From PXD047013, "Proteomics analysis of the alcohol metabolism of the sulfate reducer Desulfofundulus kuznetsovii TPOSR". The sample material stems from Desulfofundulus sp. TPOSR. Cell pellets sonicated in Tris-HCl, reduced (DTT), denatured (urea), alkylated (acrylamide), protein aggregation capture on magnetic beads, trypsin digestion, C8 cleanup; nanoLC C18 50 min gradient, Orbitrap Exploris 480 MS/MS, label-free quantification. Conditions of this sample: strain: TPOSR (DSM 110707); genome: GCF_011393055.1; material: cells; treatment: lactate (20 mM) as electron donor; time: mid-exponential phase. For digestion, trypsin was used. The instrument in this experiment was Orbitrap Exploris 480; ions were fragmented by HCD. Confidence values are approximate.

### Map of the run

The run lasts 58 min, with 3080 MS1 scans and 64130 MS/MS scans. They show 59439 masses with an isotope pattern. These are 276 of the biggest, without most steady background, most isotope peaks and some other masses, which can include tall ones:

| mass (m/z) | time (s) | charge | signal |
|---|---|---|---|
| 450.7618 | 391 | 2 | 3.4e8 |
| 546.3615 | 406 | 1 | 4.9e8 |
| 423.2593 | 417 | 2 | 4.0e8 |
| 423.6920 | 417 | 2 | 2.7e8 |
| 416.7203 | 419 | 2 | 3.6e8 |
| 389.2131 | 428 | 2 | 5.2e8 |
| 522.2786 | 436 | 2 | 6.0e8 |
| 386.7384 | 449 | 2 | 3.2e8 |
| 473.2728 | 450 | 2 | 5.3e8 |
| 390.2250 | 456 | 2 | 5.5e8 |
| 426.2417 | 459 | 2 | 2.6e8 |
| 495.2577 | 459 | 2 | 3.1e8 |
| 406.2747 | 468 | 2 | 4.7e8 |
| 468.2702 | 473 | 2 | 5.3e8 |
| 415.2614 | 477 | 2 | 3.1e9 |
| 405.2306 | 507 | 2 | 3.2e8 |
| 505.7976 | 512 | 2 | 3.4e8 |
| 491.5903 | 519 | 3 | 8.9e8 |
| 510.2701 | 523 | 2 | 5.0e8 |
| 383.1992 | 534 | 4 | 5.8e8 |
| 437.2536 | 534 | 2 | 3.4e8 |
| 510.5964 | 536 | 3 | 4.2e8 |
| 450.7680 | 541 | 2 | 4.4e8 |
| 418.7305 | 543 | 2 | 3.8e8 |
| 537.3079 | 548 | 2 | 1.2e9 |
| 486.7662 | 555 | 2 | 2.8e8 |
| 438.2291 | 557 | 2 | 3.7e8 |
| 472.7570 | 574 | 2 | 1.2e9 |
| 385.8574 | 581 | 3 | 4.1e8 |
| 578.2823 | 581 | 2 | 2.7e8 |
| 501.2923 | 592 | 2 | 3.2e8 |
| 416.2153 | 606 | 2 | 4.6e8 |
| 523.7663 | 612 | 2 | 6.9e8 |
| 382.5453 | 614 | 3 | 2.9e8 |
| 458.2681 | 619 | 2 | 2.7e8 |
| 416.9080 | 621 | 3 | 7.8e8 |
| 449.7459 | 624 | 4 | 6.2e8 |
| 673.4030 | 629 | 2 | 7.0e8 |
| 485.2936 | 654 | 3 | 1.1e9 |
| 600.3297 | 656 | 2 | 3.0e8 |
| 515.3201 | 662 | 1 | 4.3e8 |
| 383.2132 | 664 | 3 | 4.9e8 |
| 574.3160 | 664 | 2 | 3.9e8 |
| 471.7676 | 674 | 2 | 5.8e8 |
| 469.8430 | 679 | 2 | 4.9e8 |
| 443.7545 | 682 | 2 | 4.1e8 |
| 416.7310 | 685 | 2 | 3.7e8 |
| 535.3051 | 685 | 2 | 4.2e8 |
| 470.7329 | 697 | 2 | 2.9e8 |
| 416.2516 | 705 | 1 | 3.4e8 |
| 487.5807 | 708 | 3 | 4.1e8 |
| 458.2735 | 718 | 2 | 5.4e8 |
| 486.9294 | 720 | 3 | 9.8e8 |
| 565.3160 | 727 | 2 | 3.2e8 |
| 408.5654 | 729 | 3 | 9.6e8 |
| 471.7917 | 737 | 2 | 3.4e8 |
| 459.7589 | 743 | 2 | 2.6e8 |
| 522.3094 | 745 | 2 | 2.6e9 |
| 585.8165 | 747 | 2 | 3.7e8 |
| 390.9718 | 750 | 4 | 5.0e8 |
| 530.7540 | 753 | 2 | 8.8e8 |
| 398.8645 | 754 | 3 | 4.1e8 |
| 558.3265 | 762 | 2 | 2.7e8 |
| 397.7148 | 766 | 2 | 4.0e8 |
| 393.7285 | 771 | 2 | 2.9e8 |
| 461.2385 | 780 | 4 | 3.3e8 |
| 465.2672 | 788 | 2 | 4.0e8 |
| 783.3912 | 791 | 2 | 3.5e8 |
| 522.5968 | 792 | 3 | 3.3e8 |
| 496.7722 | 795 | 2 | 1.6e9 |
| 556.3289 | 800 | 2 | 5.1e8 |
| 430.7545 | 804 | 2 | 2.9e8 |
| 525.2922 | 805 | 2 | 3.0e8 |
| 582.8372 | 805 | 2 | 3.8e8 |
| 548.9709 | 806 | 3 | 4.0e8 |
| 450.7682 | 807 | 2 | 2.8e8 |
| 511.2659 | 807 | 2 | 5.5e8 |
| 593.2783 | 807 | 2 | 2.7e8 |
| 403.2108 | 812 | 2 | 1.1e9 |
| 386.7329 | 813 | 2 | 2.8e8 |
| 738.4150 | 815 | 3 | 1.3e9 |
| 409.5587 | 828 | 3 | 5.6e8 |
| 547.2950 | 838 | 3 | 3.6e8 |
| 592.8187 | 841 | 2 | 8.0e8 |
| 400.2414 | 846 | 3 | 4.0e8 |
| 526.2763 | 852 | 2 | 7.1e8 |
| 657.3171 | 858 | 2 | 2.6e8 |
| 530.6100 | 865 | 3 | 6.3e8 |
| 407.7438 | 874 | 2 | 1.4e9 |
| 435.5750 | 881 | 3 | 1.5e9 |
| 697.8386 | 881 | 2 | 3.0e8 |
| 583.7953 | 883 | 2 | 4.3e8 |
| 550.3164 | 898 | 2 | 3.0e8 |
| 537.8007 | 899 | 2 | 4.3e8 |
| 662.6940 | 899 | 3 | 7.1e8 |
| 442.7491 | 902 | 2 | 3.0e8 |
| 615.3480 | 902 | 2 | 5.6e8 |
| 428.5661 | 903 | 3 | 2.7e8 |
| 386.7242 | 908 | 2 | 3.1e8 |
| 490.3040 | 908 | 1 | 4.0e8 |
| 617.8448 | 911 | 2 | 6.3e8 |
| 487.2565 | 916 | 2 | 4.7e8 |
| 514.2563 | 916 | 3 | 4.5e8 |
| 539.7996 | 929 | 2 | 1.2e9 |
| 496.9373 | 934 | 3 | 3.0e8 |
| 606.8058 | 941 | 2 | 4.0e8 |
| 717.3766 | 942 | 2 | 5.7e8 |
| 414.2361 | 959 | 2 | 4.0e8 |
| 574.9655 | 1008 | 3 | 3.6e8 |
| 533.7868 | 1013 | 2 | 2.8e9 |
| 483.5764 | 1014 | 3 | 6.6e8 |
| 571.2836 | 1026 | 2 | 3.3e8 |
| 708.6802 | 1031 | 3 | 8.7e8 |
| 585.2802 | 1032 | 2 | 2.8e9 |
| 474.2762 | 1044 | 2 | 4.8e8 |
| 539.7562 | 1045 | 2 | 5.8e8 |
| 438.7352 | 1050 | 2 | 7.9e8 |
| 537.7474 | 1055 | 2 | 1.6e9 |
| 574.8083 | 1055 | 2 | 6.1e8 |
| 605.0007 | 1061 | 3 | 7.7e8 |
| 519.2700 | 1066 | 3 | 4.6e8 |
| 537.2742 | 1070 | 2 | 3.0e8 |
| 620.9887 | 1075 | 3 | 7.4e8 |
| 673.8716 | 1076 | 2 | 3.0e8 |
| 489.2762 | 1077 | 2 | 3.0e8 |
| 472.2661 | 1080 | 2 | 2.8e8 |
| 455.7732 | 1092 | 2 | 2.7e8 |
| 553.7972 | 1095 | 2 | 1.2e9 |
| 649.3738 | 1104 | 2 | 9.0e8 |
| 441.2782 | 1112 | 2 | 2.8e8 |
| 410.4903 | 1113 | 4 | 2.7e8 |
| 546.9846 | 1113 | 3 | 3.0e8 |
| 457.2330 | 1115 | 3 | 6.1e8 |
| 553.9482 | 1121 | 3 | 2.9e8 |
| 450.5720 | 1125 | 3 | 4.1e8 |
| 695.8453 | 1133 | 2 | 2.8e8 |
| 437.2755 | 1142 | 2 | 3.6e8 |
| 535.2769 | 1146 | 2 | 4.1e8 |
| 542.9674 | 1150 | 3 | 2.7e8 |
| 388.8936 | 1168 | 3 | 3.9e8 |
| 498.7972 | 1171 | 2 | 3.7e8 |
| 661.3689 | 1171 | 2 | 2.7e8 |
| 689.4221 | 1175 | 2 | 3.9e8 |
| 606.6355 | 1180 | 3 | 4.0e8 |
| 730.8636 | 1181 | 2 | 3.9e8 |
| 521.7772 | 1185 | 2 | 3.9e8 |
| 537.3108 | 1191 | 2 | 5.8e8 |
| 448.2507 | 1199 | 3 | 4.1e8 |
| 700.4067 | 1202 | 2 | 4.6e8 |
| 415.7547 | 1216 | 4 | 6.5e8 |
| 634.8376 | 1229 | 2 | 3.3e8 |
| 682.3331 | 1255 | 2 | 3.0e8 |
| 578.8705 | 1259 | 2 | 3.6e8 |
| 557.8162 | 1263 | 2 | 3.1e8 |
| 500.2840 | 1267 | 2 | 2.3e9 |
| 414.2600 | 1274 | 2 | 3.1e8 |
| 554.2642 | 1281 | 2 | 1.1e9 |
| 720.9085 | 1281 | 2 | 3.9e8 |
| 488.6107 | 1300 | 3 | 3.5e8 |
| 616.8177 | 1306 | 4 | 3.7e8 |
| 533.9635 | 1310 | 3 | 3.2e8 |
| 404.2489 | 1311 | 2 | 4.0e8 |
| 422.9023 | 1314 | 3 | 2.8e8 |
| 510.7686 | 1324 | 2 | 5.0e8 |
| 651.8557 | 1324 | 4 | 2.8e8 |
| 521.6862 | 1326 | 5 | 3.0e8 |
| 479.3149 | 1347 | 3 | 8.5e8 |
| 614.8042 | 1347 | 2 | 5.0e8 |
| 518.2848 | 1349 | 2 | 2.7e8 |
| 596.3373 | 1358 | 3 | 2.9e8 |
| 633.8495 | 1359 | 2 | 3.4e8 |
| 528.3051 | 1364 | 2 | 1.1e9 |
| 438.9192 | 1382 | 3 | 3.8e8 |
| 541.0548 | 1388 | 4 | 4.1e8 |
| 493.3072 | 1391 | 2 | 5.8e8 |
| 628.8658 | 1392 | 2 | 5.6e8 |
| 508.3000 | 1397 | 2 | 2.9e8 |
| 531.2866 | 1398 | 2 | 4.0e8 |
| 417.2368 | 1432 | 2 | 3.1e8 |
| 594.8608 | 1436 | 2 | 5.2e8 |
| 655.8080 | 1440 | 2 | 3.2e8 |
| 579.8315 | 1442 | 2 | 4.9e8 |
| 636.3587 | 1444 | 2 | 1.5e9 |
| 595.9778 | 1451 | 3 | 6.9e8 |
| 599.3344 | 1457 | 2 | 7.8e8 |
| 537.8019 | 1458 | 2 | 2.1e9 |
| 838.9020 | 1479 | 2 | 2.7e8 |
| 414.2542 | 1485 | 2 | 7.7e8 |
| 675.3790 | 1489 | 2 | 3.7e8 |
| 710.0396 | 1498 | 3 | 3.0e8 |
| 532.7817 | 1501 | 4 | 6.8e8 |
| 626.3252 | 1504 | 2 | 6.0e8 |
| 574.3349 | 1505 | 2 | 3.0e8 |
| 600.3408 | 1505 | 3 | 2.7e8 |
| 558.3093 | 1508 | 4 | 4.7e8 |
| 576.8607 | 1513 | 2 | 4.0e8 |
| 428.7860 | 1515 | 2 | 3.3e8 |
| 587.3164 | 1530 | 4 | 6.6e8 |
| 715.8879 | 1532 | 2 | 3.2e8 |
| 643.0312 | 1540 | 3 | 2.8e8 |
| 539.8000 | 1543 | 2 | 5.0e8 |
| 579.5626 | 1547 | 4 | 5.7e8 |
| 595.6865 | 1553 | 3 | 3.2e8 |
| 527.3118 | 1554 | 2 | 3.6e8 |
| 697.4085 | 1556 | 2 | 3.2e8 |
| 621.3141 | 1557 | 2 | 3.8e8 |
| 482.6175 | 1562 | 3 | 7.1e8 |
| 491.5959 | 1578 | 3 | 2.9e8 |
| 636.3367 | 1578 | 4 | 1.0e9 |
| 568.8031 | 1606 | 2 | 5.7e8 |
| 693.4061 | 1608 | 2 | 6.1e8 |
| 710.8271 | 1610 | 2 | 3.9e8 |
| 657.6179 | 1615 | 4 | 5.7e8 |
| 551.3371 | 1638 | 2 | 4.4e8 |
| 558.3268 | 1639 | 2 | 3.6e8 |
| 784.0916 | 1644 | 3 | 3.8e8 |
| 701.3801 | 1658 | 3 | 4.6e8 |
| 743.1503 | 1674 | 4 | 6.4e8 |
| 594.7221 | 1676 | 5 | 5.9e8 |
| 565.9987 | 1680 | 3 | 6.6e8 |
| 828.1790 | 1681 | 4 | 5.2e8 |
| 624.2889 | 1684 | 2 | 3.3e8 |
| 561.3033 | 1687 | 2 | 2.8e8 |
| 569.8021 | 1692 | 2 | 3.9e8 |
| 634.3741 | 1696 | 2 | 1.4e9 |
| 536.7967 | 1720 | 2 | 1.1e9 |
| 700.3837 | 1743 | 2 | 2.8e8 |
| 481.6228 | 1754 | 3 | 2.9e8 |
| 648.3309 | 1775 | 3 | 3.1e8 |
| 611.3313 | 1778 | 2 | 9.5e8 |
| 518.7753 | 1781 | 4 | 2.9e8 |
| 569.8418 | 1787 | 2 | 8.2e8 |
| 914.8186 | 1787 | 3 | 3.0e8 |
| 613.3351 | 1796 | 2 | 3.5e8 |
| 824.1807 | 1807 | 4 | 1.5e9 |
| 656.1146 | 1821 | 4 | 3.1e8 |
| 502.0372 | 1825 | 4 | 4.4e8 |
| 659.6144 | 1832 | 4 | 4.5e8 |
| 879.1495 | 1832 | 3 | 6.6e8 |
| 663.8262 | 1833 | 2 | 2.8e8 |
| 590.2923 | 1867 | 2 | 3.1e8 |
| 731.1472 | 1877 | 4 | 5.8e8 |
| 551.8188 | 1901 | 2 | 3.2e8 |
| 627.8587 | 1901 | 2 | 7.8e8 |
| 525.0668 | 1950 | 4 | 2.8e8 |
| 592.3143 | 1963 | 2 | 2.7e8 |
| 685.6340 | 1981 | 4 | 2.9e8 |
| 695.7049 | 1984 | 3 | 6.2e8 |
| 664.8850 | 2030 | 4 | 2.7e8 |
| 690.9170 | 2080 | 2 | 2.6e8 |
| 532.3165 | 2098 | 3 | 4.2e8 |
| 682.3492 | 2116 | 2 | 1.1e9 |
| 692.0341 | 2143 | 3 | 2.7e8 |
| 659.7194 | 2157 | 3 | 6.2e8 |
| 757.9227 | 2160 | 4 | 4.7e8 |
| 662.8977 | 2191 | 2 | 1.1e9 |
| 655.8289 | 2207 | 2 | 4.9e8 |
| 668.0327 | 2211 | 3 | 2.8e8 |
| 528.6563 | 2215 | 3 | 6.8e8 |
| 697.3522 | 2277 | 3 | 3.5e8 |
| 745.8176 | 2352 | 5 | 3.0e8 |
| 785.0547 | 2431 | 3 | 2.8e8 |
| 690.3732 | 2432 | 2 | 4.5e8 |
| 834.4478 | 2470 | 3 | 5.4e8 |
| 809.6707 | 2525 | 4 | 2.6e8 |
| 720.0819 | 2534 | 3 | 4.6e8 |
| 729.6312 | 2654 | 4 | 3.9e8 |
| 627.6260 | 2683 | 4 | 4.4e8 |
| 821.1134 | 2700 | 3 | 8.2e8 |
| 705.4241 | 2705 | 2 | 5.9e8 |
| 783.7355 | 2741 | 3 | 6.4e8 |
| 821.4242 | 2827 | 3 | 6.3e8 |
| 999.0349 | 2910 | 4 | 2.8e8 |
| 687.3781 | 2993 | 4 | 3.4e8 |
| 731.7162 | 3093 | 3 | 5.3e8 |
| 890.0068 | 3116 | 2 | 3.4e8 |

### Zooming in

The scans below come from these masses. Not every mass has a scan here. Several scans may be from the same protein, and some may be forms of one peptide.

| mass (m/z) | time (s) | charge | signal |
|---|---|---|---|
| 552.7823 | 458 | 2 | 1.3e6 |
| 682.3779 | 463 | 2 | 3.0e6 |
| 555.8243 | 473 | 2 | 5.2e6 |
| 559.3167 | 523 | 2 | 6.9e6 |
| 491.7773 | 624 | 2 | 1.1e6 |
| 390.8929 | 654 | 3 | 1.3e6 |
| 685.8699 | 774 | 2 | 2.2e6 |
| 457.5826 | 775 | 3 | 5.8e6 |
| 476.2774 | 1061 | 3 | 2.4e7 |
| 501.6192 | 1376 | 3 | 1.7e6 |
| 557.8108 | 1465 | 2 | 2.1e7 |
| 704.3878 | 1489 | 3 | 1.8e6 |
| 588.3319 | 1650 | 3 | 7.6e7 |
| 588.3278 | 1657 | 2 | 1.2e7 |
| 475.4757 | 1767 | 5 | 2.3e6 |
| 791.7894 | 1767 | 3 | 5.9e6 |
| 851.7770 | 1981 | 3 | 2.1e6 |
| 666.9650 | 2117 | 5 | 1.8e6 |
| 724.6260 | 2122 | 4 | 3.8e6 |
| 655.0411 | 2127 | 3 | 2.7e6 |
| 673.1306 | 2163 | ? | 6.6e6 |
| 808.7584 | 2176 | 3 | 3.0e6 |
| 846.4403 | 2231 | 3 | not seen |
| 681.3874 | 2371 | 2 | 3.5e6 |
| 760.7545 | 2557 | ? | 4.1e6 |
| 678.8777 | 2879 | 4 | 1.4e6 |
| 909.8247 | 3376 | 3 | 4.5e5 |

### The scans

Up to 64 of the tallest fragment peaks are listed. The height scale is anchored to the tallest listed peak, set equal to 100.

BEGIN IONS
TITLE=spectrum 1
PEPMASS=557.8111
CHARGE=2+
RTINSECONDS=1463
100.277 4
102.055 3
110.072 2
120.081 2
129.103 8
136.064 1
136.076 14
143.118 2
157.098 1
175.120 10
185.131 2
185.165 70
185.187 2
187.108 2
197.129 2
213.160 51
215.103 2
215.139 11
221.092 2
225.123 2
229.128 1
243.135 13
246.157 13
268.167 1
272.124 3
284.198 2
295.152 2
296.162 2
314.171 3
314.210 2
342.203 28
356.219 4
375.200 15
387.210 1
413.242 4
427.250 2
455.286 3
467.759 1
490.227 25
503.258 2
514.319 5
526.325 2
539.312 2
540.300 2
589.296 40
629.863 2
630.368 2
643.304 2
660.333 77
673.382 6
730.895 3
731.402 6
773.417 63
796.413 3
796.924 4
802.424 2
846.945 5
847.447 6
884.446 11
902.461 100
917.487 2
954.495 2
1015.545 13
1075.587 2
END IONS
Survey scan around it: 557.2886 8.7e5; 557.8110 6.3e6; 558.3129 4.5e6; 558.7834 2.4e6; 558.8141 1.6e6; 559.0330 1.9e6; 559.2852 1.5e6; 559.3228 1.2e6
Fragment ions:
mz,ion
102.055,immonium E
175.120,y1
185.131,internal-LA
185.165,a2
187.108,internal-VD-CO
213.160,b2
215.103,internal-VD
215.139,internal-LE-CO
225.123,internal-LE-H2O
229.128,y2-NH3
243.135,internal-LE
246.157,y2
284.198,internal-LAV
295.152,y5++
296.162,internal-ELA-H2O
314.171,internal-ELA
314.210,a3
342.203,b3
356.219,internal-LEL
375.200,y3
387.210,y7++
413.242,internal-ELAV
455.286,b4
490.227,y4
526.325,b5
589.296,y5
643.304,y6-NH3
660.333,y6
773.417,y7
884.446,y8-H2O
902.461,y8
1015.545,y9
Rank 1: VLELAVDEAR
Match probability: 0.99
Lower-ranked matches: none close

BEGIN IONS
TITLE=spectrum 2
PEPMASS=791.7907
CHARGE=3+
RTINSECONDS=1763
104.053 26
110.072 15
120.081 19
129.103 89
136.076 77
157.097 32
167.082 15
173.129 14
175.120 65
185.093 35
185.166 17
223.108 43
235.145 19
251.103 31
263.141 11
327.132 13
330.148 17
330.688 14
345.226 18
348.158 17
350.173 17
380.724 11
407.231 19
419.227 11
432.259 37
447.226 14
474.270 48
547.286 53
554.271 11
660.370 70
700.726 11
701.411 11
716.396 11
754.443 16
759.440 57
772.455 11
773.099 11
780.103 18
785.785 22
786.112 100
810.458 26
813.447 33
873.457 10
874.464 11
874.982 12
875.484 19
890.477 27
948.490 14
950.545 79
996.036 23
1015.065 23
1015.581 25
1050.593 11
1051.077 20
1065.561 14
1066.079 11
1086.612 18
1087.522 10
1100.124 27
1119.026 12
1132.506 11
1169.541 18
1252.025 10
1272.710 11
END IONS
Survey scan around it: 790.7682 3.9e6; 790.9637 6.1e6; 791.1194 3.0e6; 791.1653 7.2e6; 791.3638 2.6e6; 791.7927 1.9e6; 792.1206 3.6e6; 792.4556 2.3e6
Fragment ions:
mz,ion
110.072,immonium H
175.120,y1
345.226,y3
350.173,y6-H2O++
474.270,y4
701.411,b11++
716.396,y18+++
754.443,b6
785.785,p-H2O+++
786.112,p-NH3+++
810.458,y14++
873.457,y8
874.464,y8 M+1
874.982,y15++
875.484,y15++ M+1
950.545,b16++
996.036,y17++
1015.065,b17++
1050.593,b18++
1065.561,y18-NH3++
1100.124,b19++
Rank 1: LLRLEEILHQRVVGQDEAVR
Match probability: 0.90
Lower-ranked matches: none close

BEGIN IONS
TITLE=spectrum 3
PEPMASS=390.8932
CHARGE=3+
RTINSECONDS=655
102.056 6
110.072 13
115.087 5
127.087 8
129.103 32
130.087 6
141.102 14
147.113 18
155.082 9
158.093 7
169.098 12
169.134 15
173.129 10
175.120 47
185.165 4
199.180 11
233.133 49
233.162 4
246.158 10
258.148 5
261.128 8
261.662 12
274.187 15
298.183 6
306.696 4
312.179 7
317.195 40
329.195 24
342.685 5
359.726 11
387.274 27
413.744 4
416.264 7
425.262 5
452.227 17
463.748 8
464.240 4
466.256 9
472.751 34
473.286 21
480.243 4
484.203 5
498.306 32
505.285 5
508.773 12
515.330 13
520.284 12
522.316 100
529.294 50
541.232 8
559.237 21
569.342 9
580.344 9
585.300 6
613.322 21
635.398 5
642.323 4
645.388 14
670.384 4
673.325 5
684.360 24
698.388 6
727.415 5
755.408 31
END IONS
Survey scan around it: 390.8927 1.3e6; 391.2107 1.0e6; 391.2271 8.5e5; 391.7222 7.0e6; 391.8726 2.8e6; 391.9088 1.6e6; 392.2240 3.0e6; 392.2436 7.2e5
Fragment ions:
mz,ion
102.056,immonium E
158.093,y1-NH3
175.120,y1
199.180,a2
246.158,y2
317.195,y3
416.264,y4
463.748,y9-H2O++
464.240,y9-NH3++
472.751,y9++
473.286,y5
520.284,y10-H2O++
529.294,y10++
569.342,b5
585.300,y6-NH3
642.323,y7-NH3
698.388,b6
727.415,a7
755.408,b7
Rank 1: LIREGEGVAAR
Match probability: 0.99
Lower-ranked matches: none close

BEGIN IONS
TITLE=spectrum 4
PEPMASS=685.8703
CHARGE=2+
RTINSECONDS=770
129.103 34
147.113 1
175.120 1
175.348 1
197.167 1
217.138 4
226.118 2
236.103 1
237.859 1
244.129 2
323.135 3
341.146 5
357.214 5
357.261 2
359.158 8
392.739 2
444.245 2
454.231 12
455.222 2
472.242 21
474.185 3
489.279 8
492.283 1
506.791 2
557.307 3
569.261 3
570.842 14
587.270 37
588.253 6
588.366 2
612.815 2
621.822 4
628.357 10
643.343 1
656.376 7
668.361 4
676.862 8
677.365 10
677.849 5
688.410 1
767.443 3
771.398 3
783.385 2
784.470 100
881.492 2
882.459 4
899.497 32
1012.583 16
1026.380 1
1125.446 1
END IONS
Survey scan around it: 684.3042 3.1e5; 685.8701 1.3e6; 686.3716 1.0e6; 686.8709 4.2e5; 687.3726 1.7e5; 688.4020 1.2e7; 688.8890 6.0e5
Fragment ions:
mz,ion
129.103,y1-H2O
147.113,y1
244.129,internal-DK
341.146,b3-H2O
357.214,internal-DKL
359.158,b3
392.739,y7++
444.245,a4
454.231,b4-H2O
472.242,b4
489.279,y4
506.791,y9++
569.261,b5-H2O
570.842,y10++
587.270,b5
612.815,b11++
628.357,y11++
676.862,p-H2O++
677.365,p-H2O++ M+1
767.443,y7-NH3
783.385,b7
784.470,y7
881.492,y8-H2O
882.459,b8
899.497,y8
1012.583,y9
Rank 1: DDKLDPVVGREK
Match probability: 0.99
Lower-ranked matches: none close

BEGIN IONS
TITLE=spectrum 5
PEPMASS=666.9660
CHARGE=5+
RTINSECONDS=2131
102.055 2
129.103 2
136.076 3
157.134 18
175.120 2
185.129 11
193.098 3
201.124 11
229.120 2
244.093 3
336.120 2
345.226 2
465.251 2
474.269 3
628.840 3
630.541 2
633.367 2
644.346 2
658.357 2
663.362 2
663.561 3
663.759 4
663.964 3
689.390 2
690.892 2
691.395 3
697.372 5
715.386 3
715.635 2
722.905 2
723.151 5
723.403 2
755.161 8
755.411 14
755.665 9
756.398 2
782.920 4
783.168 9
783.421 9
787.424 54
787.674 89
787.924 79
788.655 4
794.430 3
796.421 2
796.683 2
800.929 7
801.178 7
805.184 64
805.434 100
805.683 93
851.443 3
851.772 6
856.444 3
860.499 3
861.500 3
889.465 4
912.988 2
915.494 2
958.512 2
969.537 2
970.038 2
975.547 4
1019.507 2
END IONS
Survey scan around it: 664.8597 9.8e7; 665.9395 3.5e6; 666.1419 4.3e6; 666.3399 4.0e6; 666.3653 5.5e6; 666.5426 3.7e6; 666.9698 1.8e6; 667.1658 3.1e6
Relative to scan 2, this peptide measures about 957.44 Da heavier. Shared peaks include that scan's y1, y3 and y4.
Fragment ions:
mz,ion
102.055,immonium E
157.134,a2
175.120,y1
185.129,b2
345.226,y3
465.251,y12+++
474.269,y4
628.840,y11++
644.346,y27^5
663.362,p-H2O^5
663.561,p-NH3^5
663.759,p-NH3^5 M+1
663.964,p-NH3^5 M+2
697.372,y12++
782.920,b13-H2O++
783.421,b13-NH3++
856.444,b14++
912.988,b15++
969.537,b16++
970.038,b16++ M+1
Rank 1: LAEEETERLLRLEEILHQRVVGQDEAVR
Match probability: 0.90
Lower-ranked matches: none close

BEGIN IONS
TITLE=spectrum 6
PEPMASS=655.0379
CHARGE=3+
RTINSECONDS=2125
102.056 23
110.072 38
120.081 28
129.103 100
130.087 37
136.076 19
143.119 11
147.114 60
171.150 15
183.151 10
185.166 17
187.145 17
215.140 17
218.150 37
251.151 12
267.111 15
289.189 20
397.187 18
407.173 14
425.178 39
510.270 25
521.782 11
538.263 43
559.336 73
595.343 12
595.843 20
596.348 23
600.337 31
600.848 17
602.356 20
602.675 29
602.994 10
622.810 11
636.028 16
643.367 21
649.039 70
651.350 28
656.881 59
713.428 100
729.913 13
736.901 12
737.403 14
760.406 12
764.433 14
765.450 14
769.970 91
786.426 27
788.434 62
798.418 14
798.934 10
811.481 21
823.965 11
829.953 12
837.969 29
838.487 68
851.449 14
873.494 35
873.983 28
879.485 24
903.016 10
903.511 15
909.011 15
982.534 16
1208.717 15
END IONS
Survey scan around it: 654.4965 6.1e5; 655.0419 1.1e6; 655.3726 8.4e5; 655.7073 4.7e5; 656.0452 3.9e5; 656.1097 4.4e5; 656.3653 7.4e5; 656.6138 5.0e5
Fragment ions:
mz,ion
102.056,immonium E
110.072,immonium H
129.103,y1-H2O
130.087,y1-NH3
147.114,y1
218.150,y2
251.151,internal-HL
267.111,internal-EH
289.189,y3
397.187,a4
407.173,b4-H2O
425.178,b4
510.270,a5
538.263,b5
559.336,y16+++
600.337,y12++
602.356,b11++
636.028,y18+++
649.039,p-H2O+++
651.350,b6
656.881,y13++
713.428,y14++
764.433,b7
769.970,y15++
788.434,b15++
837.969,b16++
838.487,y16++
873.494,b17++
903.016,y17++
903.511,y17++ M+1
909.011,b18++
Rank 1: GTEHLLLGLIREGEGVAAK
Match probability: 0.99
Lower-ranked matches: none close

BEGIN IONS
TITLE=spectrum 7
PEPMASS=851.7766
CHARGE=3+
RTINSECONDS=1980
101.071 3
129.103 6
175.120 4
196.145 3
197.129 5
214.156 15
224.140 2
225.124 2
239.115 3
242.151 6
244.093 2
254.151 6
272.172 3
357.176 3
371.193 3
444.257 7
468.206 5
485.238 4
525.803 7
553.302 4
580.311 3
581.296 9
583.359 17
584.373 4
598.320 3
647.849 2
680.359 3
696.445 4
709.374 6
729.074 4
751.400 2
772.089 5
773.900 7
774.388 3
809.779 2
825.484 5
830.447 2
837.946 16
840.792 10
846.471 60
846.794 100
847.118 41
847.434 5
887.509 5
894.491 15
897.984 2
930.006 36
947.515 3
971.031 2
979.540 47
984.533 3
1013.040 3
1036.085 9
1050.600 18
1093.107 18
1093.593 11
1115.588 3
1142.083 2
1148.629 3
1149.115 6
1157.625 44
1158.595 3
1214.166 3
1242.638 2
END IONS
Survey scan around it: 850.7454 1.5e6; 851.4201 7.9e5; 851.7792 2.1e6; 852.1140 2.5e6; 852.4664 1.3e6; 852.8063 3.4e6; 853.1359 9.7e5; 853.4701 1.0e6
Fragment ions:
mz,ion
101.071,immonium Q
175.120,y1
254.151,b3-H2O
272.172,y2
525.803,y9++
583.359,y5
647.849,y11++
696.445,y6
825.484,y7
830.447,p-CH4SO+++
897.984,y16++
947.515,y17++
1013.040,y18++
1050.600,y9
1115.588,b10
Rank 1: ATVEQMVEKVSGPM(+15.99)PQEIPLTPR
Match probability: 0.90
Lower-ranked matches: none close

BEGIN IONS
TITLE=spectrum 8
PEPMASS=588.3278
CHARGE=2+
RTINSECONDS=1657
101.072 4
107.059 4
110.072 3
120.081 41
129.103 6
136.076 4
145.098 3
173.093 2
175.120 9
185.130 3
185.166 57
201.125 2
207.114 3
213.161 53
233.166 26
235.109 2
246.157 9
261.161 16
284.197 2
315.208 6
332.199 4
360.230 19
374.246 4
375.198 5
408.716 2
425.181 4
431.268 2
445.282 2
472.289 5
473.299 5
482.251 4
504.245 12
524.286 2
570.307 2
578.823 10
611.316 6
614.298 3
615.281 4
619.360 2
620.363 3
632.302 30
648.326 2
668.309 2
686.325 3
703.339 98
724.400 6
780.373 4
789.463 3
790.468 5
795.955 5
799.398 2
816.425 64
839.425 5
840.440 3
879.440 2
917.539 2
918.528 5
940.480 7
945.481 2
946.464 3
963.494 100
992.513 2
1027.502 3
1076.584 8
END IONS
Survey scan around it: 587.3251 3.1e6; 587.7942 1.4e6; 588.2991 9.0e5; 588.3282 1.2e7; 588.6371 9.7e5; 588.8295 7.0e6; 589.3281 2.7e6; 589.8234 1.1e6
Fragment ions:
mz,ion
101.072,immonium Q
120.081,immonium F
175.120,y1
185.130,internal-LA
185.166,a2
213.161,b2
233.166,internal-LF-CO
246.157,y2
261.161,internal-LF
332.199,internal-FLA
360.230,b3
374.246,internal-LFL
375.198,y3
408.716,y7++
445.282,internal-LFLA
482.251,y8++
504.245,y4
614.298,y5-H2O
615.281,y5-NH3
632.302,y5
703.339,y6
799.398,y7-NH3
816.425,y7
945.481,y8-H2O
946.464,y8-NH3
963.494,y8
1076.584,y9
Rank 1: VLFLAQEEAR
Match probability: 0.99
Lower-ranked matches: none close

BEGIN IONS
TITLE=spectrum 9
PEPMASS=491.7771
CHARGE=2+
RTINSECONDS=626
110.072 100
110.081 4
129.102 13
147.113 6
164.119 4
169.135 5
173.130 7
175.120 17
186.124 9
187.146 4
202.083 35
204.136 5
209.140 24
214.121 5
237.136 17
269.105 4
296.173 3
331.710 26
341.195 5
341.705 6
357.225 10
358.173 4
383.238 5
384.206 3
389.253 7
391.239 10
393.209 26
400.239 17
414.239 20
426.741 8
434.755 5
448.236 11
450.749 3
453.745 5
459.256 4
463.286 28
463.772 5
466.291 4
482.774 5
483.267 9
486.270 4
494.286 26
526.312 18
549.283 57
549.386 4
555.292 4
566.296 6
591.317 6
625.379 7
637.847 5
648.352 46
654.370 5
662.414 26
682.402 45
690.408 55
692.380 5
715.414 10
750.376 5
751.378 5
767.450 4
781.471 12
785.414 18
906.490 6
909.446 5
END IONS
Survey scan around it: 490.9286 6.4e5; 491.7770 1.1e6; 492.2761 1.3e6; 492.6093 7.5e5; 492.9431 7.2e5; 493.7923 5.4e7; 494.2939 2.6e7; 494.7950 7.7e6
Fragment ions:
mz,ion
110.072,immonium H
175.120,y1
202.083,b2
341.705,y6++
358.173,b4
389.253,y3
391.239,y7++
482.774,p-H2O++
483.267,p-NH3++
526.312,y4
625.379,y5
682.402,y6
781.471,y7
Rank 1: SNVGVHTLR
Match probability: 0.99
Lower-ranked matches: none close

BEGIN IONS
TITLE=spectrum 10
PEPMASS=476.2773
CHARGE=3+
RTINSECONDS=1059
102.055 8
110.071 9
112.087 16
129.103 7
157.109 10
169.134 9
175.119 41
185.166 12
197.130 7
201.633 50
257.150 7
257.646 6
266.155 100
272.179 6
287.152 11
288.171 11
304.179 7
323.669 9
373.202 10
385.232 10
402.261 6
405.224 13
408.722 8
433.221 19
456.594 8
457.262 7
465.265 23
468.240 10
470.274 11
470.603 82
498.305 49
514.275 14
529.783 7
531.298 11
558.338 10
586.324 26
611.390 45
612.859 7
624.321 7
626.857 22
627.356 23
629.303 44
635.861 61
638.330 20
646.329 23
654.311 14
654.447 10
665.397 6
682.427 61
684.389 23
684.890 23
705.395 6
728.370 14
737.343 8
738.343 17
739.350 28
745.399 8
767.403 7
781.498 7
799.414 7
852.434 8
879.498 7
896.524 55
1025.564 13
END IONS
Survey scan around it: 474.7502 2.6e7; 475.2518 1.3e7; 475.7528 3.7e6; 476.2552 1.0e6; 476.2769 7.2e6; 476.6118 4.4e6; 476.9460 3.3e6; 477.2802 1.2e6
Fragment ions:
mz,ion
102.055,immonium E
112.087,immonium R-NH3
157.109,y1-H2O
175.119,y1
201.633,y3++
257.150,y4-H2O++
266.155,y4++
323.669,y5++
373.202,y6++
385.232,y3-NH3
402.261,y3
408.722,y7++
465.265,y8++
470.274,p-H2O+++
470.603,p-NH3+++
498.305,b4
514.275,y4-NH3
529.783,y9++
531.298,y4
586.324,y10++
611.390,b5
626.857,b11++
627.356,b11++ M+1
629.303,y5-NH3
635.861,y11++
646.329,y5
665.397,b6-NH3
682.427,b6
728.370,y6-NH3
745.399,y6
781.498,b7
799.414,y7-NH3
879.498,b8-NH3
896.524,b8
1025.564,b9
Rank 1: RVLELAVDEARR
Match probability: 0.99
Lower-ranked matches: none close

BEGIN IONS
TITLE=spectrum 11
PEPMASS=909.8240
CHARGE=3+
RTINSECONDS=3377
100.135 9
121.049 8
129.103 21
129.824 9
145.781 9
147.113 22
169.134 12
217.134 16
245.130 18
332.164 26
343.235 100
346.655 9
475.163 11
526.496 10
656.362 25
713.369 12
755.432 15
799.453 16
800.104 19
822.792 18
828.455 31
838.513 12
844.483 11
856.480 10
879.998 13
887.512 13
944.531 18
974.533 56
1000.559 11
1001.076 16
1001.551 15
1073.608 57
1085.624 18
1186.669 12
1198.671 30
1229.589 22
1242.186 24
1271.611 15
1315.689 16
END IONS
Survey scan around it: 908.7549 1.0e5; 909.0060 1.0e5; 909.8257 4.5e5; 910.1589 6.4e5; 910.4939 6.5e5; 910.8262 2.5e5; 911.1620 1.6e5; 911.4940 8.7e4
Fragment ions:
mz,ion
129.103,y1-H2O
147.113,y1
343.235,y3
656.362,b6
755.432,b7
856.480,b8
974.533,y9
1073.608,y10
1229.589,b11
Rank 1: GKEELVVTEEDIAQIVSSWTGIPVK
Match probability: 0.90
Lower-ranked matches: none close

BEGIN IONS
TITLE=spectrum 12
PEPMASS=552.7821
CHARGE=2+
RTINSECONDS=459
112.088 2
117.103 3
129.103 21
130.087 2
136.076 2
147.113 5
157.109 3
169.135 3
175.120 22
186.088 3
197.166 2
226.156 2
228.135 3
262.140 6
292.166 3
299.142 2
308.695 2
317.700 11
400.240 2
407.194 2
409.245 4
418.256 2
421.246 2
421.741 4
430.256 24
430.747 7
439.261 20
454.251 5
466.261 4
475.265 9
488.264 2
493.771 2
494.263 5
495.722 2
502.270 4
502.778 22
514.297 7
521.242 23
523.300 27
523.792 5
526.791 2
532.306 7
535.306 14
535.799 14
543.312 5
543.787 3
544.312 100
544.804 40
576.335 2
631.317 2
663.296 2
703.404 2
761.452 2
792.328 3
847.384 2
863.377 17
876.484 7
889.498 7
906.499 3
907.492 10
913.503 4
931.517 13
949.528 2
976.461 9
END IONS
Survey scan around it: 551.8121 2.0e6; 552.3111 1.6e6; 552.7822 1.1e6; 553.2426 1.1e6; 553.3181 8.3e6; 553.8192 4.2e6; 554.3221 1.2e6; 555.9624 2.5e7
Fragment ions:
mz,ion
112.088,immonium R-NH3
157.109,y1-H2O
175.120,y1
663.296,y5
863.377,y7
976.461,y8
Rank 1: KLAEEETER
Match probability: 0.90
Lower-ranked matches: none close

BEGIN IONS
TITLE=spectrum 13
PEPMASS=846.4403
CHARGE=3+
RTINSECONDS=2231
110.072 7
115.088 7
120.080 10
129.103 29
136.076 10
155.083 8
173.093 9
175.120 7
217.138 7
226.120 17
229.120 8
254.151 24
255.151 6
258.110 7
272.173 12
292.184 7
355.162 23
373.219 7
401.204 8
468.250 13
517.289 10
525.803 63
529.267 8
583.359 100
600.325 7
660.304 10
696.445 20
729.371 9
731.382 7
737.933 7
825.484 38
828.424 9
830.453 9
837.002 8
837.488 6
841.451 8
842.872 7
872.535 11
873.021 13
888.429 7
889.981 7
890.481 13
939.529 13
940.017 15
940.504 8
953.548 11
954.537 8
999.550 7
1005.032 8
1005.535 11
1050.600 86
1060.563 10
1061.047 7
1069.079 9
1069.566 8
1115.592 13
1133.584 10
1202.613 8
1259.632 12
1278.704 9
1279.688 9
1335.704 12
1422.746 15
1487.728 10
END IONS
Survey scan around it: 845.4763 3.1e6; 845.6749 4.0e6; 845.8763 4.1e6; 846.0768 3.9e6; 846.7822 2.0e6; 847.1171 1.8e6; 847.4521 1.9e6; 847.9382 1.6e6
Compared with scan 7, this peptide measures about 16.01 Da lighter. The peaks in common include that scan's b10, y1, y2, y5, y6, y7, y9 and y9++. Moved by the same mass, divided by the ion's charge: that scan's y16++ to 889.981, y17++ to 939.529, y18++ to 1005.032.
Fragment ions:
mz,ion
155.083,b2-H2O
173.093,b2
175.120,y1
226.120,internal-PQ
229.120,internal-VE
254.151,b3-H2O
258.110,internal-EQ
272.173,y2
292.184,y5++
355.162,internal-PQE
373.219,y3
401.204,b4
468.250,internal-PQEI
517.289,y9-NH3++
525.803,y9++
529.267,b5
583.359,y5
660.304,b6
696.445,y6
825.484,y7
888.429,b8
889.981,y16++
890.481,y16++ M+1
939.529,y17++
953.548,y8
1005.032,y18++
1005.535,y18++ M+1
1050.600,y9
1060.563,y19-NH3++
1069.079,y19++
1115.592,b10
1133.584,b21++
1202.613,b11
1259.632,b12
1278.704,y11
1335.704,y12
1422.746,y13
1487.728,b14
Rank 1: ATVEQMVEKVSGPMPQEIPLTPR
Match probability: 0.90
Lower-ranked matches: none close

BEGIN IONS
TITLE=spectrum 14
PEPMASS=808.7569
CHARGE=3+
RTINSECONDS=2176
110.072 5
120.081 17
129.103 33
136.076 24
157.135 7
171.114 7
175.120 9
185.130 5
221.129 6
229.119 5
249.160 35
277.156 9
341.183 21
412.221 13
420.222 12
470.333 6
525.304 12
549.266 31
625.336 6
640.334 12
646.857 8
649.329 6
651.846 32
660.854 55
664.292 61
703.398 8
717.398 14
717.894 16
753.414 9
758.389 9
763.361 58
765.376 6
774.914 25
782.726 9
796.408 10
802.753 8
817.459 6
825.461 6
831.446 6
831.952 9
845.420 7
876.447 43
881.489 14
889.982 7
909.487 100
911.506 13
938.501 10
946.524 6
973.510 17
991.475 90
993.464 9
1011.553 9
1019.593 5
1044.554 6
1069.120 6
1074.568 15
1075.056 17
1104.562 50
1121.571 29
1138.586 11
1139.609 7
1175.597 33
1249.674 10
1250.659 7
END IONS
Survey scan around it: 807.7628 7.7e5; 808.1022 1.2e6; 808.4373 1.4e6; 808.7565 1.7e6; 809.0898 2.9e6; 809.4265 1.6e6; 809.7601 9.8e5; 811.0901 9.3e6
Fragment ions:
mz,ion
120.081,immonium F
136.076,immonium Y
157.135,internal-AI-CO
175.120,y1
185.130,internal-AI
229.119,internal-ID
249.160,a2
277.156,b2
341.183,internal-PDK
412.221,internal-PDKA
420.222,y4
525.304,internal-PDKAI
549.266,y5
625.336,b10++
640.334,internal-PDKAID
649.329,b5
651.846,b11-H2O++
660.854,b11++
664.292,y6
717.398,b12++
717.894,b12++ M+1
758.389,y14++
763.361,y7
774.914,b13++
796.408,b6
802.753,p-H2O+++
831.446,b14++
831.952,b14++ M+1
876.447,y8
881.489,a7
909.487,b7
938.501,b16++
991.475,y9
1104.562,y10
1121.571,b9
1175.597,y11
1249.674,b10
Rank 1: YITDRFLPDKAIDLVDEASSR
Match probability: 0.99
Lower-ranked matches: none close

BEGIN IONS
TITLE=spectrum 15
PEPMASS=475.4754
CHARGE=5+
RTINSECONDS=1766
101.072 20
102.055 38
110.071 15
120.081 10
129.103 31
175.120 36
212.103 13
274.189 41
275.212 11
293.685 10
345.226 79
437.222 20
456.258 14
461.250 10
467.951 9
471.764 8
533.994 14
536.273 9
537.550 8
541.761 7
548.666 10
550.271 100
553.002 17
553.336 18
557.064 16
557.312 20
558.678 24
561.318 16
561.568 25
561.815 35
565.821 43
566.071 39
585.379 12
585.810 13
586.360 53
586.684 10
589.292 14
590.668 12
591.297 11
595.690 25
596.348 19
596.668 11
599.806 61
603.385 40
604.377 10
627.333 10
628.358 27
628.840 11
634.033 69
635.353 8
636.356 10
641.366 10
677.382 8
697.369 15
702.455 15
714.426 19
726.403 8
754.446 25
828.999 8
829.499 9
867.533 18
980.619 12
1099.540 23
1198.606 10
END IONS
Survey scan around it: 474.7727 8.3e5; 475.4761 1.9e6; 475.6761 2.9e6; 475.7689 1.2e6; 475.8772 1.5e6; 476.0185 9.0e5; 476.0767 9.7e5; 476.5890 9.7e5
The same neutral mass as scan 2, in a different charge state and at about the same time. Recurring here: scan 2's b6, y1 and y3.
Fragment ions:
mz,ion
101.072,immonium Q
102.055,immonium E
110.071,immonium H
175.120,y1
274.189,y2
345.226,y3
437.222,y8++
456.258,y4-H2O
467.951,b11+++
533.994,b13+++
553.002,b14+++
553.336,b14+++ M+1
589.292,y5
595.690,b15+++
628.840,y11++
634.033,b16+++
697.369,y12++
754.446,b6
828.999,b14++
829.499,b14++ M+1
867.533,b7
980.619,b8
Rank 1: LLRLEEILHQRVVGQDEAVR
Match probability: 0.99
Lower-ranked matches: none close

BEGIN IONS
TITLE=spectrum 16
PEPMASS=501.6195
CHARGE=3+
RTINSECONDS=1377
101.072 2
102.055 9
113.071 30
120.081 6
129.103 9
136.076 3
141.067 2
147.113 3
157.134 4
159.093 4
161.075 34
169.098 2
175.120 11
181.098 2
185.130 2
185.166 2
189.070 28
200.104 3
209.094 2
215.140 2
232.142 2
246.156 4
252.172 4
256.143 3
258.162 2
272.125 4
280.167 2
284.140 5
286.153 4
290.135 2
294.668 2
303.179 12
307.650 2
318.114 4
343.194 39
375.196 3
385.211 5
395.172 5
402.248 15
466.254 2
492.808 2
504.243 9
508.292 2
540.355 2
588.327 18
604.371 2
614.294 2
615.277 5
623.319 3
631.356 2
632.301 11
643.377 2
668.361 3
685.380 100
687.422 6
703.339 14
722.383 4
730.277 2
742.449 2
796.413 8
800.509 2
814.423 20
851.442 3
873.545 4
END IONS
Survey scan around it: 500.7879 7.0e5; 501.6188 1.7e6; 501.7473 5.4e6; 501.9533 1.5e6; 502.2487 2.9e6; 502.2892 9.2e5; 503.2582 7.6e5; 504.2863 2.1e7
Against scan 8, the neutral mass is about 327.20 Da heavier. Shared peaks include that scan's y1, y2, y3, y4, y5 and y6. Moved by the same mass: scan 8's b2 to 540.355 (b5 here), b3 to 687.422 (b6 here).
Fragment ions:
mz,ion
101.072,immonium Q
102.055,immonium E
120.081,immonium F
175.120,y1
200.104,b2
246.156,y2
307.650,y5-H2O++
375.196,y3
504.243,y4
540.355,b5
588.327,y10++
614.294,y5-H2O
615.277,y5-NH3
632.301,y5
643.377,y11-H2O++
687.422,b6
703.339,y6
800.509,b7
Rank 1: AQKVLFLAQEEAR
Match probability: 0.99
Lower-ranked matches: none close

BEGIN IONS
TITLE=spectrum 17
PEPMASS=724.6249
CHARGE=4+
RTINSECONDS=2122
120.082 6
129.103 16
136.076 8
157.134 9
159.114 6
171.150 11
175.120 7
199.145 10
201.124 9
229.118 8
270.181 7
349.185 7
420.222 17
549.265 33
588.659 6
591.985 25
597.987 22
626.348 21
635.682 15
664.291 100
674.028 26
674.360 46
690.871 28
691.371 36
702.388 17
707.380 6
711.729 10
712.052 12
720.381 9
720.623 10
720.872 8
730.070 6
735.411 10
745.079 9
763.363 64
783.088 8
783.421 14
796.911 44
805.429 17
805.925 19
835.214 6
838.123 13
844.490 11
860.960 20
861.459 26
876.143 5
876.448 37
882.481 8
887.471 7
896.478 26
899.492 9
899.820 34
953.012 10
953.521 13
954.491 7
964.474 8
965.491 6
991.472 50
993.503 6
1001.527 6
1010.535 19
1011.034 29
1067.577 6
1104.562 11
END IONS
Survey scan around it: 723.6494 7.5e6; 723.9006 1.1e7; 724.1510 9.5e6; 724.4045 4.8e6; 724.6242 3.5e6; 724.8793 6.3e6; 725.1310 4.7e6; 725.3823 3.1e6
Against scan 14, this peptide measures about 471.22 Da heavier. The peaks in common include scan 14's y1, y4, y5, y6, y7, y8, y9 and y10. Moved by the same mass, divided by the ion's charge: that scan's b10++ to 860.960 (b14++ here), b11++ to 896.478 (b15++ here), b12++ to 953.012 (b16++ here), b13++ to 1010.535 (b17++ here).
Fragment ions:
mz,ion
120.082,immonium F
136.076,immonium Y
175.120,y1
201.124,b2
229.118,internal-ID
349.185,y3
420.222,y4
549.265,y5
597.987,b15+++
635.682,b16+++
664.291,y6
674.028,b17+++
674.360,b17+++ M+1
690.871,b11++
691.371,b11++ M+1
763.363,y7
783.088,b20+++
783.421,b20+++ M+1
796.911,b13++
805.925,y15-H2O++
860.960,b14++
861.459,b14++ M+1
876.448,y8
887.471,b15-H2O++
896.478,b15++
953.012,b16++
953.521,b16++ M+1
964.474,b8
991.472,y9
1001.527,b17-H2O++
1010.535,b17++
1011.034,b17++ M+1
1104.562,y10
Rank 1: LSDRYITDRFLPDKAIDLVDEASSR
Match probability: 0.90
Lower-ranked matches: none close

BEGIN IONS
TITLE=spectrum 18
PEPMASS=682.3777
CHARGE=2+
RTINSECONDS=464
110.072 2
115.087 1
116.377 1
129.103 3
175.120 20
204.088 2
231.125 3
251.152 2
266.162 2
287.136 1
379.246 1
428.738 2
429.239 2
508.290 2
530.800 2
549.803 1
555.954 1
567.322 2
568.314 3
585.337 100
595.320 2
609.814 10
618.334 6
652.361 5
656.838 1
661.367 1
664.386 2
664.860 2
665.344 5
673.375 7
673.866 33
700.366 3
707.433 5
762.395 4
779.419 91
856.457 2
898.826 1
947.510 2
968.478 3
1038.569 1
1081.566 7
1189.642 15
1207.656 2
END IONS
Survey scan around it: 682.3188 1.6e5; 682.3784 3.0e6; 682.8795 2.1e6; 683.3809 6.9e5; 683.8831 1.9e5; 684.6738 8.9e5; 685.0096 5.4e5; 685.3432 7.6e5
Fragment ions:
mz,ion
110.072,immonium H
175.120,y1
251.152,internal-HI
266.162,b2
287.136,y2-NH3
379.246,b3
428.738,y7++
508.290,b4
530.800,b9++
549.803,y9++
567.322,y5-H2O
568.314,y5-NH3
585.337,y5
595.320,b10++
609.814,y10-NH3++
618.334,y10++
664.386,b5
673.375,p-H2O++
673.866,p-NH3++
700.366,y6
762.395,b6-NH3
779.419,b6
947.510,b8
968.478,y8-NH3
1081.566,y9-NH3
1189.642,b10
Rank 1: KHIERDPALER
Match probability: 0.99
Lower-ranked matches: none close

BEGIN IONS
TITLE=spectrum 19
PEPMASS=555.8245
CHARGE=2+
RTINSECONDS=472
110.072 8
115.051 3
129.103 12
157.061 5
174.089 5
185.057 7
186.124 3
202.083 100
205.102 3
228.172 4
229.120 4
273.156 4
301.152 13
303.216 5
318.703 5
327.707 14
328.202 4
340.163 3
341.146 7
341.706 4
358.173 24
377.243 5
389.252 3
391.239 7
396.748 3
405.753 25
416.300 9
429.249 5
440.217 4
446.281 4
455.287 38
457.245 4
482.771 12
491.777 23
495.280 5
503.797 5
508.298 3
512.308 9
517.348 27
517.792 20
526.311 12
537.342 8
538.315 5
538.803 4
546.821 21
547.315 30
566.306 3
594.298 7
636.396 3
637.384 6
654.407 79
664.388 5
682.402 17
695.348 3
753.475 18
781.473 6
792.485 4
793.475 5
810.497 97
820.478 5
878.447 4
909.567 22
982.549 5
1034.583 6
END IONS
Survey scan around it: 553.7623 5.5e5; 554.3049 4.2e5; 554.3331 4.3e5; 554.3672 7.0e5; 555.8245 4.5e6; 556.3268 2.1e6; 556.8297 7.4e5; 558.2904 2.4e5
Compared with scan 9, this peptide measures about 128.09 Da heavier. Recurring here: that scan's b2 and b4. Moved by the same mass: scan 9's y1 to 303.216 (y2 here), y3 to 517.348 (y4 here), y4 to 654.407 (y5 here), y5 to 753.475 (y6 here), y6 to 810.497 (y7 here).
Fragment ions:
mz,ion
110.072,immonium H
129.103,y1-H2O
174.089,a2
185.057,b2-NH3
202.083,b2
273.156,a3
301.152,b3
303.216,y2
318.703,y5-H2O++
327.707,y5++
340.163,b4-H2O
341.146,b4-NH3
358.173,b4
377.243,y6++
396.748,y7-H2O++
405.753,y7++
416.300,y3
429.249,a5
440.217,b5-NH3
446.281,y8-H2O++
455.287,y8++
457.245,b5
482.771,b9++
503.797,y9-NH3++
508.298,internal-HTLR
512.308,y9++
517.348,y4
546.821,p-H2O++
547.315,p-NH3++
566.306,a6
594.298,b6
636.396,y5-H2O
637.384,y5-NH3
654.407,y5
695.348,b7
753.475,y6
792.485,y7-H2O
793.475,y7-NH3
810.497,y7
909.567,y8
Rank 1: SNVGVHTLRK
Match probability: 0.99
Lower-ranked matches: none close

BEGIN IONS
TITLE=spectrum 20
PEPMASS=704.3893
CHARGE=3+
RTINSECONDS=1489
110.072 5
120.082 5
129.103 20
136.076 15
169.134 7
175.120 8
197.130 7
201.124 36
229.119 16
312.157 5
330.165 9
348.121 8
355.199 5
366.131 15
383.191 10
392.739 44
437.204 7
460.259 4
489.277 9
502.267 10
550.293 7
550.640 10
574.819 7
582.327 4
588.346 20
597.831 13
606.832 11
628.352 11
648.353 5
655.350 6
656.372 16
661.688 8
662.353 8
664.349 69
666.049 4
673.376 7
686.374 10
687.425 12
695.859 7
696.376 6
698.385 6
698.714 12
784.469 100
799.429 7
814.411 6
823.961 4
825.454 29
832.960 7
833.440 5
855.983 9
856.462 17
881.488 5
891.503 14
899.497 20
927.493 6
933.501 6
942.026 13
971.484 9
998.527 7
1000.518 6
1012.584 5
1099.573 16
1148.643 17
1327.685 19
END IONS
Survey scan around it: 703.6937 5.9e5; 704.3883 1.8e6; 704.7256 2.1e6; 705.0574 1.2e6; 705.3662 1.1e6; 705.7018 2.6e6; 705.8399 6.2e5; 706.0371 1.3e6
Compared with scan 4, the neutral mass is about 740.42 Da heavier. Shared peaks include that scan's y4, y7, y7++, y8, y9 and y11++. Moved by the same mass: that scan's b3 to 1099.573 (b10 here), b5 to 1327.685 (b12 here).
Fragment ions:
mz,ion
129.103,y1-H2O
169.134,internal-PV-CO
197.130,internal-PV
201.124,a2
229.119,b2
312.157,b3-H2O
330.165,b3
383.191,b4-H2O
392.739,y7++
489.277,y4
550.293,b10++
588.346,y5
597.831,b11-H2O++
606.832,b11++
628.352,y11++
655.350,b12-H2O++
664.349,b12++
666.049,y18+++
687.425,y6
698.385,p-H2O+++
698.714,p-NH3+++
784.469,y7
799.429,y14++
855.983,y15++
856.462,b8
881.488,y8-H2O
891.503,y16++
899.497,y8
933.501,y17-NH3++
942.026,y17++
971.484,b9
1012.584,y9
1099.573,b10
1327.685,b12
Rank 1: DLTALARDDKLDPVVGREK
Match probability: 0.99
Lower-ranked matches: none close

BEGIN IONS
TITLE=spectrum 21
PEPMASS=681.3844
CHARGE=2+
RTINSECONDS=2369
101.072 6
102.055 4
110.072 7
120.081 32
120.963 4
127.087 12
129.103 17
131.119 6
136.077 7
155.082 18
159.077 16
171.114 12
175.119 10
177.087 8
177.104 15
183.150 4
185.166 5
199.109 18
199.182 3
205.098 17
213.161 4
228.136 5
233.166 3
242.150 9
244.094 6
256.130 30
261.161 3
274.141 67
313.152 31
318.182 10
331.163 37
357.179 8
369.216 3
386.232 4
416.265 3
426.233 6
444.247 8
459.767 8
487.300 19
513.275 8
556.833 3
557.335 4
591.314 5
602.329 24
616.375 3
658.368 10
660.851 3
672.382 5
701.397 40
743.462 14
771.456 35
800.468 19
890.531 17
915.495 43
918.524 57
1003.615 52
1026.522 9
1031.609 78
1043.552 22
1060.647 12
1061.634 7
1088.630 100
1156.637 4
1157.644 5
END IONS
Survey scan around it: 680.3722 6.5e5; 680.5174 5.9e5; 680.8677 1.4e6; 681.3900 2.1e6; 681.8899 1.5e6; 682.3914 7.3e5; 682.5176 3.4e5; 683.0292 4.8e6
Fragment ions:
mz,ion
120.081,immonium F
127.087,internal-GP-CO
155.082,internal-GP
159.077,y2-H2O
171.114,internal-IG
177.087,y2
199.109,internal-PT
233.166,internal-FI-CO
256.130,y3-H2O
261.161,internal-FI
274.141,y3
313.152,y4-H2O
318.182,internal-FLG
331.163,y4
369.216,internal-LGPT
386.232,b7++
426.233,y5-H2O
444.247,y5
459.767,b8++
591.314,y6
658.368,b6
672.382,p-H2O++
743.462,a7
771.456,b7
890.531,a8
918.524,b8
1003.615,a9
1031.609,b9
1088.630,b10
Rank 1: RPIGSFIFLGPTG
Match probability: 0.99
Lower-ranked matches: none close

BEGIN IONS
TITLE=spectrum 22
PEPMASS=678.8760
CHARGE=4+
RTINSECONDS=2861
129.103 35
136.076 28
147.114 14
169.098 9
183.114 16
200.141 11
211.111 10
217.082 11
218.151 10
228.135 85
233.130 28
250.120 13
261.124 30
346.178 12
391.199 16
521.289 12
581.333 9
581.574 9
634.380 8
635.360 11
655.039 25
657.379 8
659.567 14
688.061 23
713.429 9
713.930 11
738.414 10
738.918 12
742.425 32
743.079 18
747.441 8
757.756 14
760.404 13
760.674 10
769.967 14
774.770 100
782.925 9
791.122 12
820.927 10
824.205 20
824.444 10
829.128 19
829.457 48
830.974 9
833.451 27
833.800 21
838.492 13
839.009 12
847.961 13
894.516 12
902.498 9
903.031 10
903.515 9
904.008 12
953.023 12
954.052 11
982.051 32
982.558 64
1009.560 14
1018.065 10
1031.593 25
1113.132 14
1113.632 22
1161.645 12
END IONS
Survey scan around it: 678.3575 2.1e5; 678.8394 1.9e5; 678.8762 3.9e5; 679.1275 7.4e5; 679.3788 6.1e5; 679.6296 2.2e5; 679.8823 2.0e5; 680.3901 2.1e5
Relative to scan 6, this peptide measures about 749.38 Da heavier. Recurring here: scan 6's y1, y2, y14++, y15++, y16++ and y17++. Shifted by that mass, divided by the ion's charge: scan 6's y13++ to 1031.593 (y20++ here).
Fragment ions:
mz,ion
129.103,y1-H2O
136.076,immonium Y
147.114,y1
200.141,a2
211.111,b2-NH3
218.151,y2
228.135,b2
233.130,internal-YP-CO
261.124,internal-YP
391.199,b3
581.333,y22++++
655.039,y19+++
688.061,y20+++
713.429,y14++
713.930,y14++ M+1
742.425,y21+++
769.967,y15++
774.770,y22+++
829.128,y23+++
829.457,y23+++ M+1
833.451,b15-H2O++
838.492,y16++
894.516,y17-NH3++
903.031,y17++
982.051,y19++
982.558,y19++ M+1
1031.593,y20++
1113.132,y21++
1113.632,y21++ M+1
1161.645,y22++
Rank 1: LNYPYVGTEHLLLGLIREGEGVAAK
Match probability: 0.90
Lower-ranked matches: none close

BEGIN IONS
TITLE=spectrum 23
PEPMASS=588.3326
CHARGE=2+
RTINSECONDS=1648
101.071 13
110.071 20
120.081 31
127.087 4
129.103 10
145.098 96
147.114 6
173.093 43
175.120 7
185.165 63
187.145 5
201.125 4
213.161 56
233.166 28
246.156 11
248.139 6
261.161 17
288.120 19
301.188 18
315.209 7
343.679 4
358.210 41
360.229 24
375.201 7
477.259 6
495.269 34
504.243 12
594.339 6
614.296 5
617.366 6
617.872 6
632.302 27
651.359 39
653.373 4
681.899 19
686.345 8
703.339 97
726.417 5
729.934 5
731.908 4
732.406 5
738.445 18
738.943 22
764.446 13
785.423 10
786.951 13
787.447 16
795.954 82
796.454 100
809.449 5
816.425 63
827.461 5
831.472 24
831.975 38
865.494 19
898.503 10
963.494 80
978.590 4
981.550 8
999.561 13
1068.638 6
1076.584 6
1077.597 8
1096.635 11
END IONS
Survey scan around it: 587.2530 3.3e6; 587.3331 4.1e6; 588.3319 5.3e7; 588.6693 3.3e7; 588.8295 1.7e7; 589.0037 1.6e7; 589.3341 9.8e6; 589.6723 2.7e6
Same precursor as scan 8 and at about the same time. Shared peaks include scan 8's y2, y3, y4, y5, y6, y7, y8 and y9.
Fragment ions:
mz,ion
101.071,immonium Q
120.081,immonium F
175.120,y1
185.165,a2
213.161,b2
246.156,y2
360.229,b3
375.201,y3
504.243,y4
614.296,y5-H2O
632.302,y5
703.339,y6
816.425,y7
963.494,y8
1076.584,y9
1077.597,y9 M+1
Rank 1: VLFLAQEEAR
Match probability: 0.90
Lower-ranked matches: none close
Probably co-isolated: TADIERVLTIGVHGPGK, charge 3, m/z 588.33; its peaks: y1 147.114, b2 173.093, b3 288.120, y3 301.188, y4 358.210, y5 495.269, y6 594.339, y7 651.359, b6 686.345, y8 764.446, b7 785.423, y9 865.494, b8 898.503

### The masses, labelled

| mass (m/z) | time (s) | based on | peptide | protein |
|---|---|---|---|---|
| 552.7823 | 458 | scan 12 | KLAEEETER | ATP-dependent Clp protease ATP-binding subunit ClpC (A0A1M6JZ95) |
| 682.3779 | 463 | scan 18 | KHIERDPALER | ATP-dependent Clp protease ATP-binding subunit ClpC (A0A1M6JZ95) |
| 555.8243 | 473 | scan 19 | SNVGVHTLRK | ATP-dependent Clp protease ATP-binding subunit ClpC (A0A1M6JZ95) |
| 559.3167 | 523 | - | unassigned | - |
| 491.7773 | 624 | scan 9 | SNVGVHTLR | ATP-dependent Clp protease ATP-binding subunit ClpC (A0A1M6JZ95) |
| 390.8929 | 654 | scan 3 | LIREGEGVAAR | ATP-dependent Clp protease ATP-binding subunit ClpC (A0A1M6JZ95) |
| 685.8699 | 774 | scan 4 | DDKLDPVVGREK | ATP-dependent Clp protease ATP-binding subunit ClpC (A0A1M6JZ95) |
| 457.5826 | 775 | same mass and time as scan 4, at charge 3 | DDKLDPVVGREK | ATP-dependent Clp protease ATP-binding subunit ClpC (A0A1M6JZ95) |
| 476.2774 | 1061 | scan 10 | RVLELAVDEARR | ATP-dependent Clp protease ATP-binding subunit ClpC (A0A1M6JZ95) |
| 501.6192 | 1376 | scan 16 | AQKVLFLAQEEAR | ATP-dependent Clp protease ATP-binding subunit ClpC (A0A1M6JZ95) |
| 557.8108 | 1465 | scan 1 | VLELAVDEAR | ATP-dependent Clp protease ATP-binding subunit ClpC (A0A1M6JZ95) |
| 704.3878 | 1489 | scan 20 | DLTALARDDKLDPVVGREK | ATP-dependent Clp protease ATP-binding subunit ClpC (A0A1M6JZ95) |
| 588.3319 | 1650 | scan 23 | VLFLAQEEAR | ATP-dependent Clp protease ATP-binding subunit ClpC (A0A1M6JZ95) |
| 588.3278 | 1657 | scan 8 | VLFLAQEEAR | ATP-dependent Clp protease ATP-binding subunit ClpC (A0A1M6JZ95) |
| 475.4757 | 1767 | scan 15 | LLRLEEILHQRVVGQDEAVR | ATP-dependent Clp protease ATP-binding subunit ClpC (A0A1M6JZ95) |
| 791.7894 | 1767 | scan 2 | LLRLEEILHQRVVGQDEAVR | ATP-dependent Clp protease ATP-binding subunit ClpC (A0A1M6JZ95) |
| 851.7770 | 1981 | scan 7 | ATVEQMVEKVSGPM(+15.99)PQEIPLTPR | ATP-dependent Clp protease ATP-binding subunit ClpC (A0A1M6JZ95) |
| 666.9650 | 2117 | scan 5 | LAEEETERLLRLEEILHQRVVGQDEAVR | ATP-dependent Clp protease ATP-binding subunit ClpC (A0A1M6JZ95) |
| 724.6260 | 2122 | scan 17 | LSDRYITDRFLPDKAIDLVDEASSR | ATP-dependent Clp protease ATP-binding subunit ClpC (A0A1M6JZ95) |
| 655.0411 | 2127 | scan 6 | GTEHLLLGLIREGEGVAAK | ATP-dependent Clp protease ATP-binding subunit ClpC (A0A1M6JZ95) |
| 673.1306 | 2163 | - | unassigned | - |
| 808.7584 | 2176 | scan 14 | YITDRFLPDKAIDLVDEASSR | ATP-dependent Clp protease ATP-binding subunit ClpC (A0A1M6JZ95) |
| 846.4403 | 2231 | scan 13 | ATVEQMVEKVSGPMPQEIPLTPR | ATP-dependent Clp protease ATP-binding subunit ClpC (A0A1M6JZ95) |
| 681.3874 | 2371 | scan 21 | RPIGSFIFLGPTG | ATP-dependent Clp protease ATP-binding subunit ClpC (A0A1M6JZ95) |
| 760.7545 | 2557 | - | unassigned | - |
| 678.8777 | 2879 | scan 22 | LNYPYVGTEHLLLGLIREGEGVAAK | ATP-dependent Clp protease ATP-binding subunit ClpC (A0A1M6JZ95) |
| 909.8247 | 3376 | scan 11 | GKEELVVTEEDIAQIVSSWTGIPVK | ATP-dependent Clp protease ATP-binding subunit ClpC (A0A1M6JZ95) |

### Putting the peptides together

- Scans 1, 2, 3, 4, 5, 6, 7, 8, 9, 10, 11, 12, 13, 14, 15, 16, 17, 18, 19, 20, 21, 22 and 23: 20 peptides of ATP-dependent Clp protease ATP-binding subunit ClpC (SAMN02745219_02750, A0A1M6JZ95, Desulfofundulus thermosubterraneus). These scans cover residues 10-22, 24-48, 62-84, 87-98, 113-123, 174-192, 327-337, 382-406, 470-523, 541-553 and 663-672 of its 828 residues.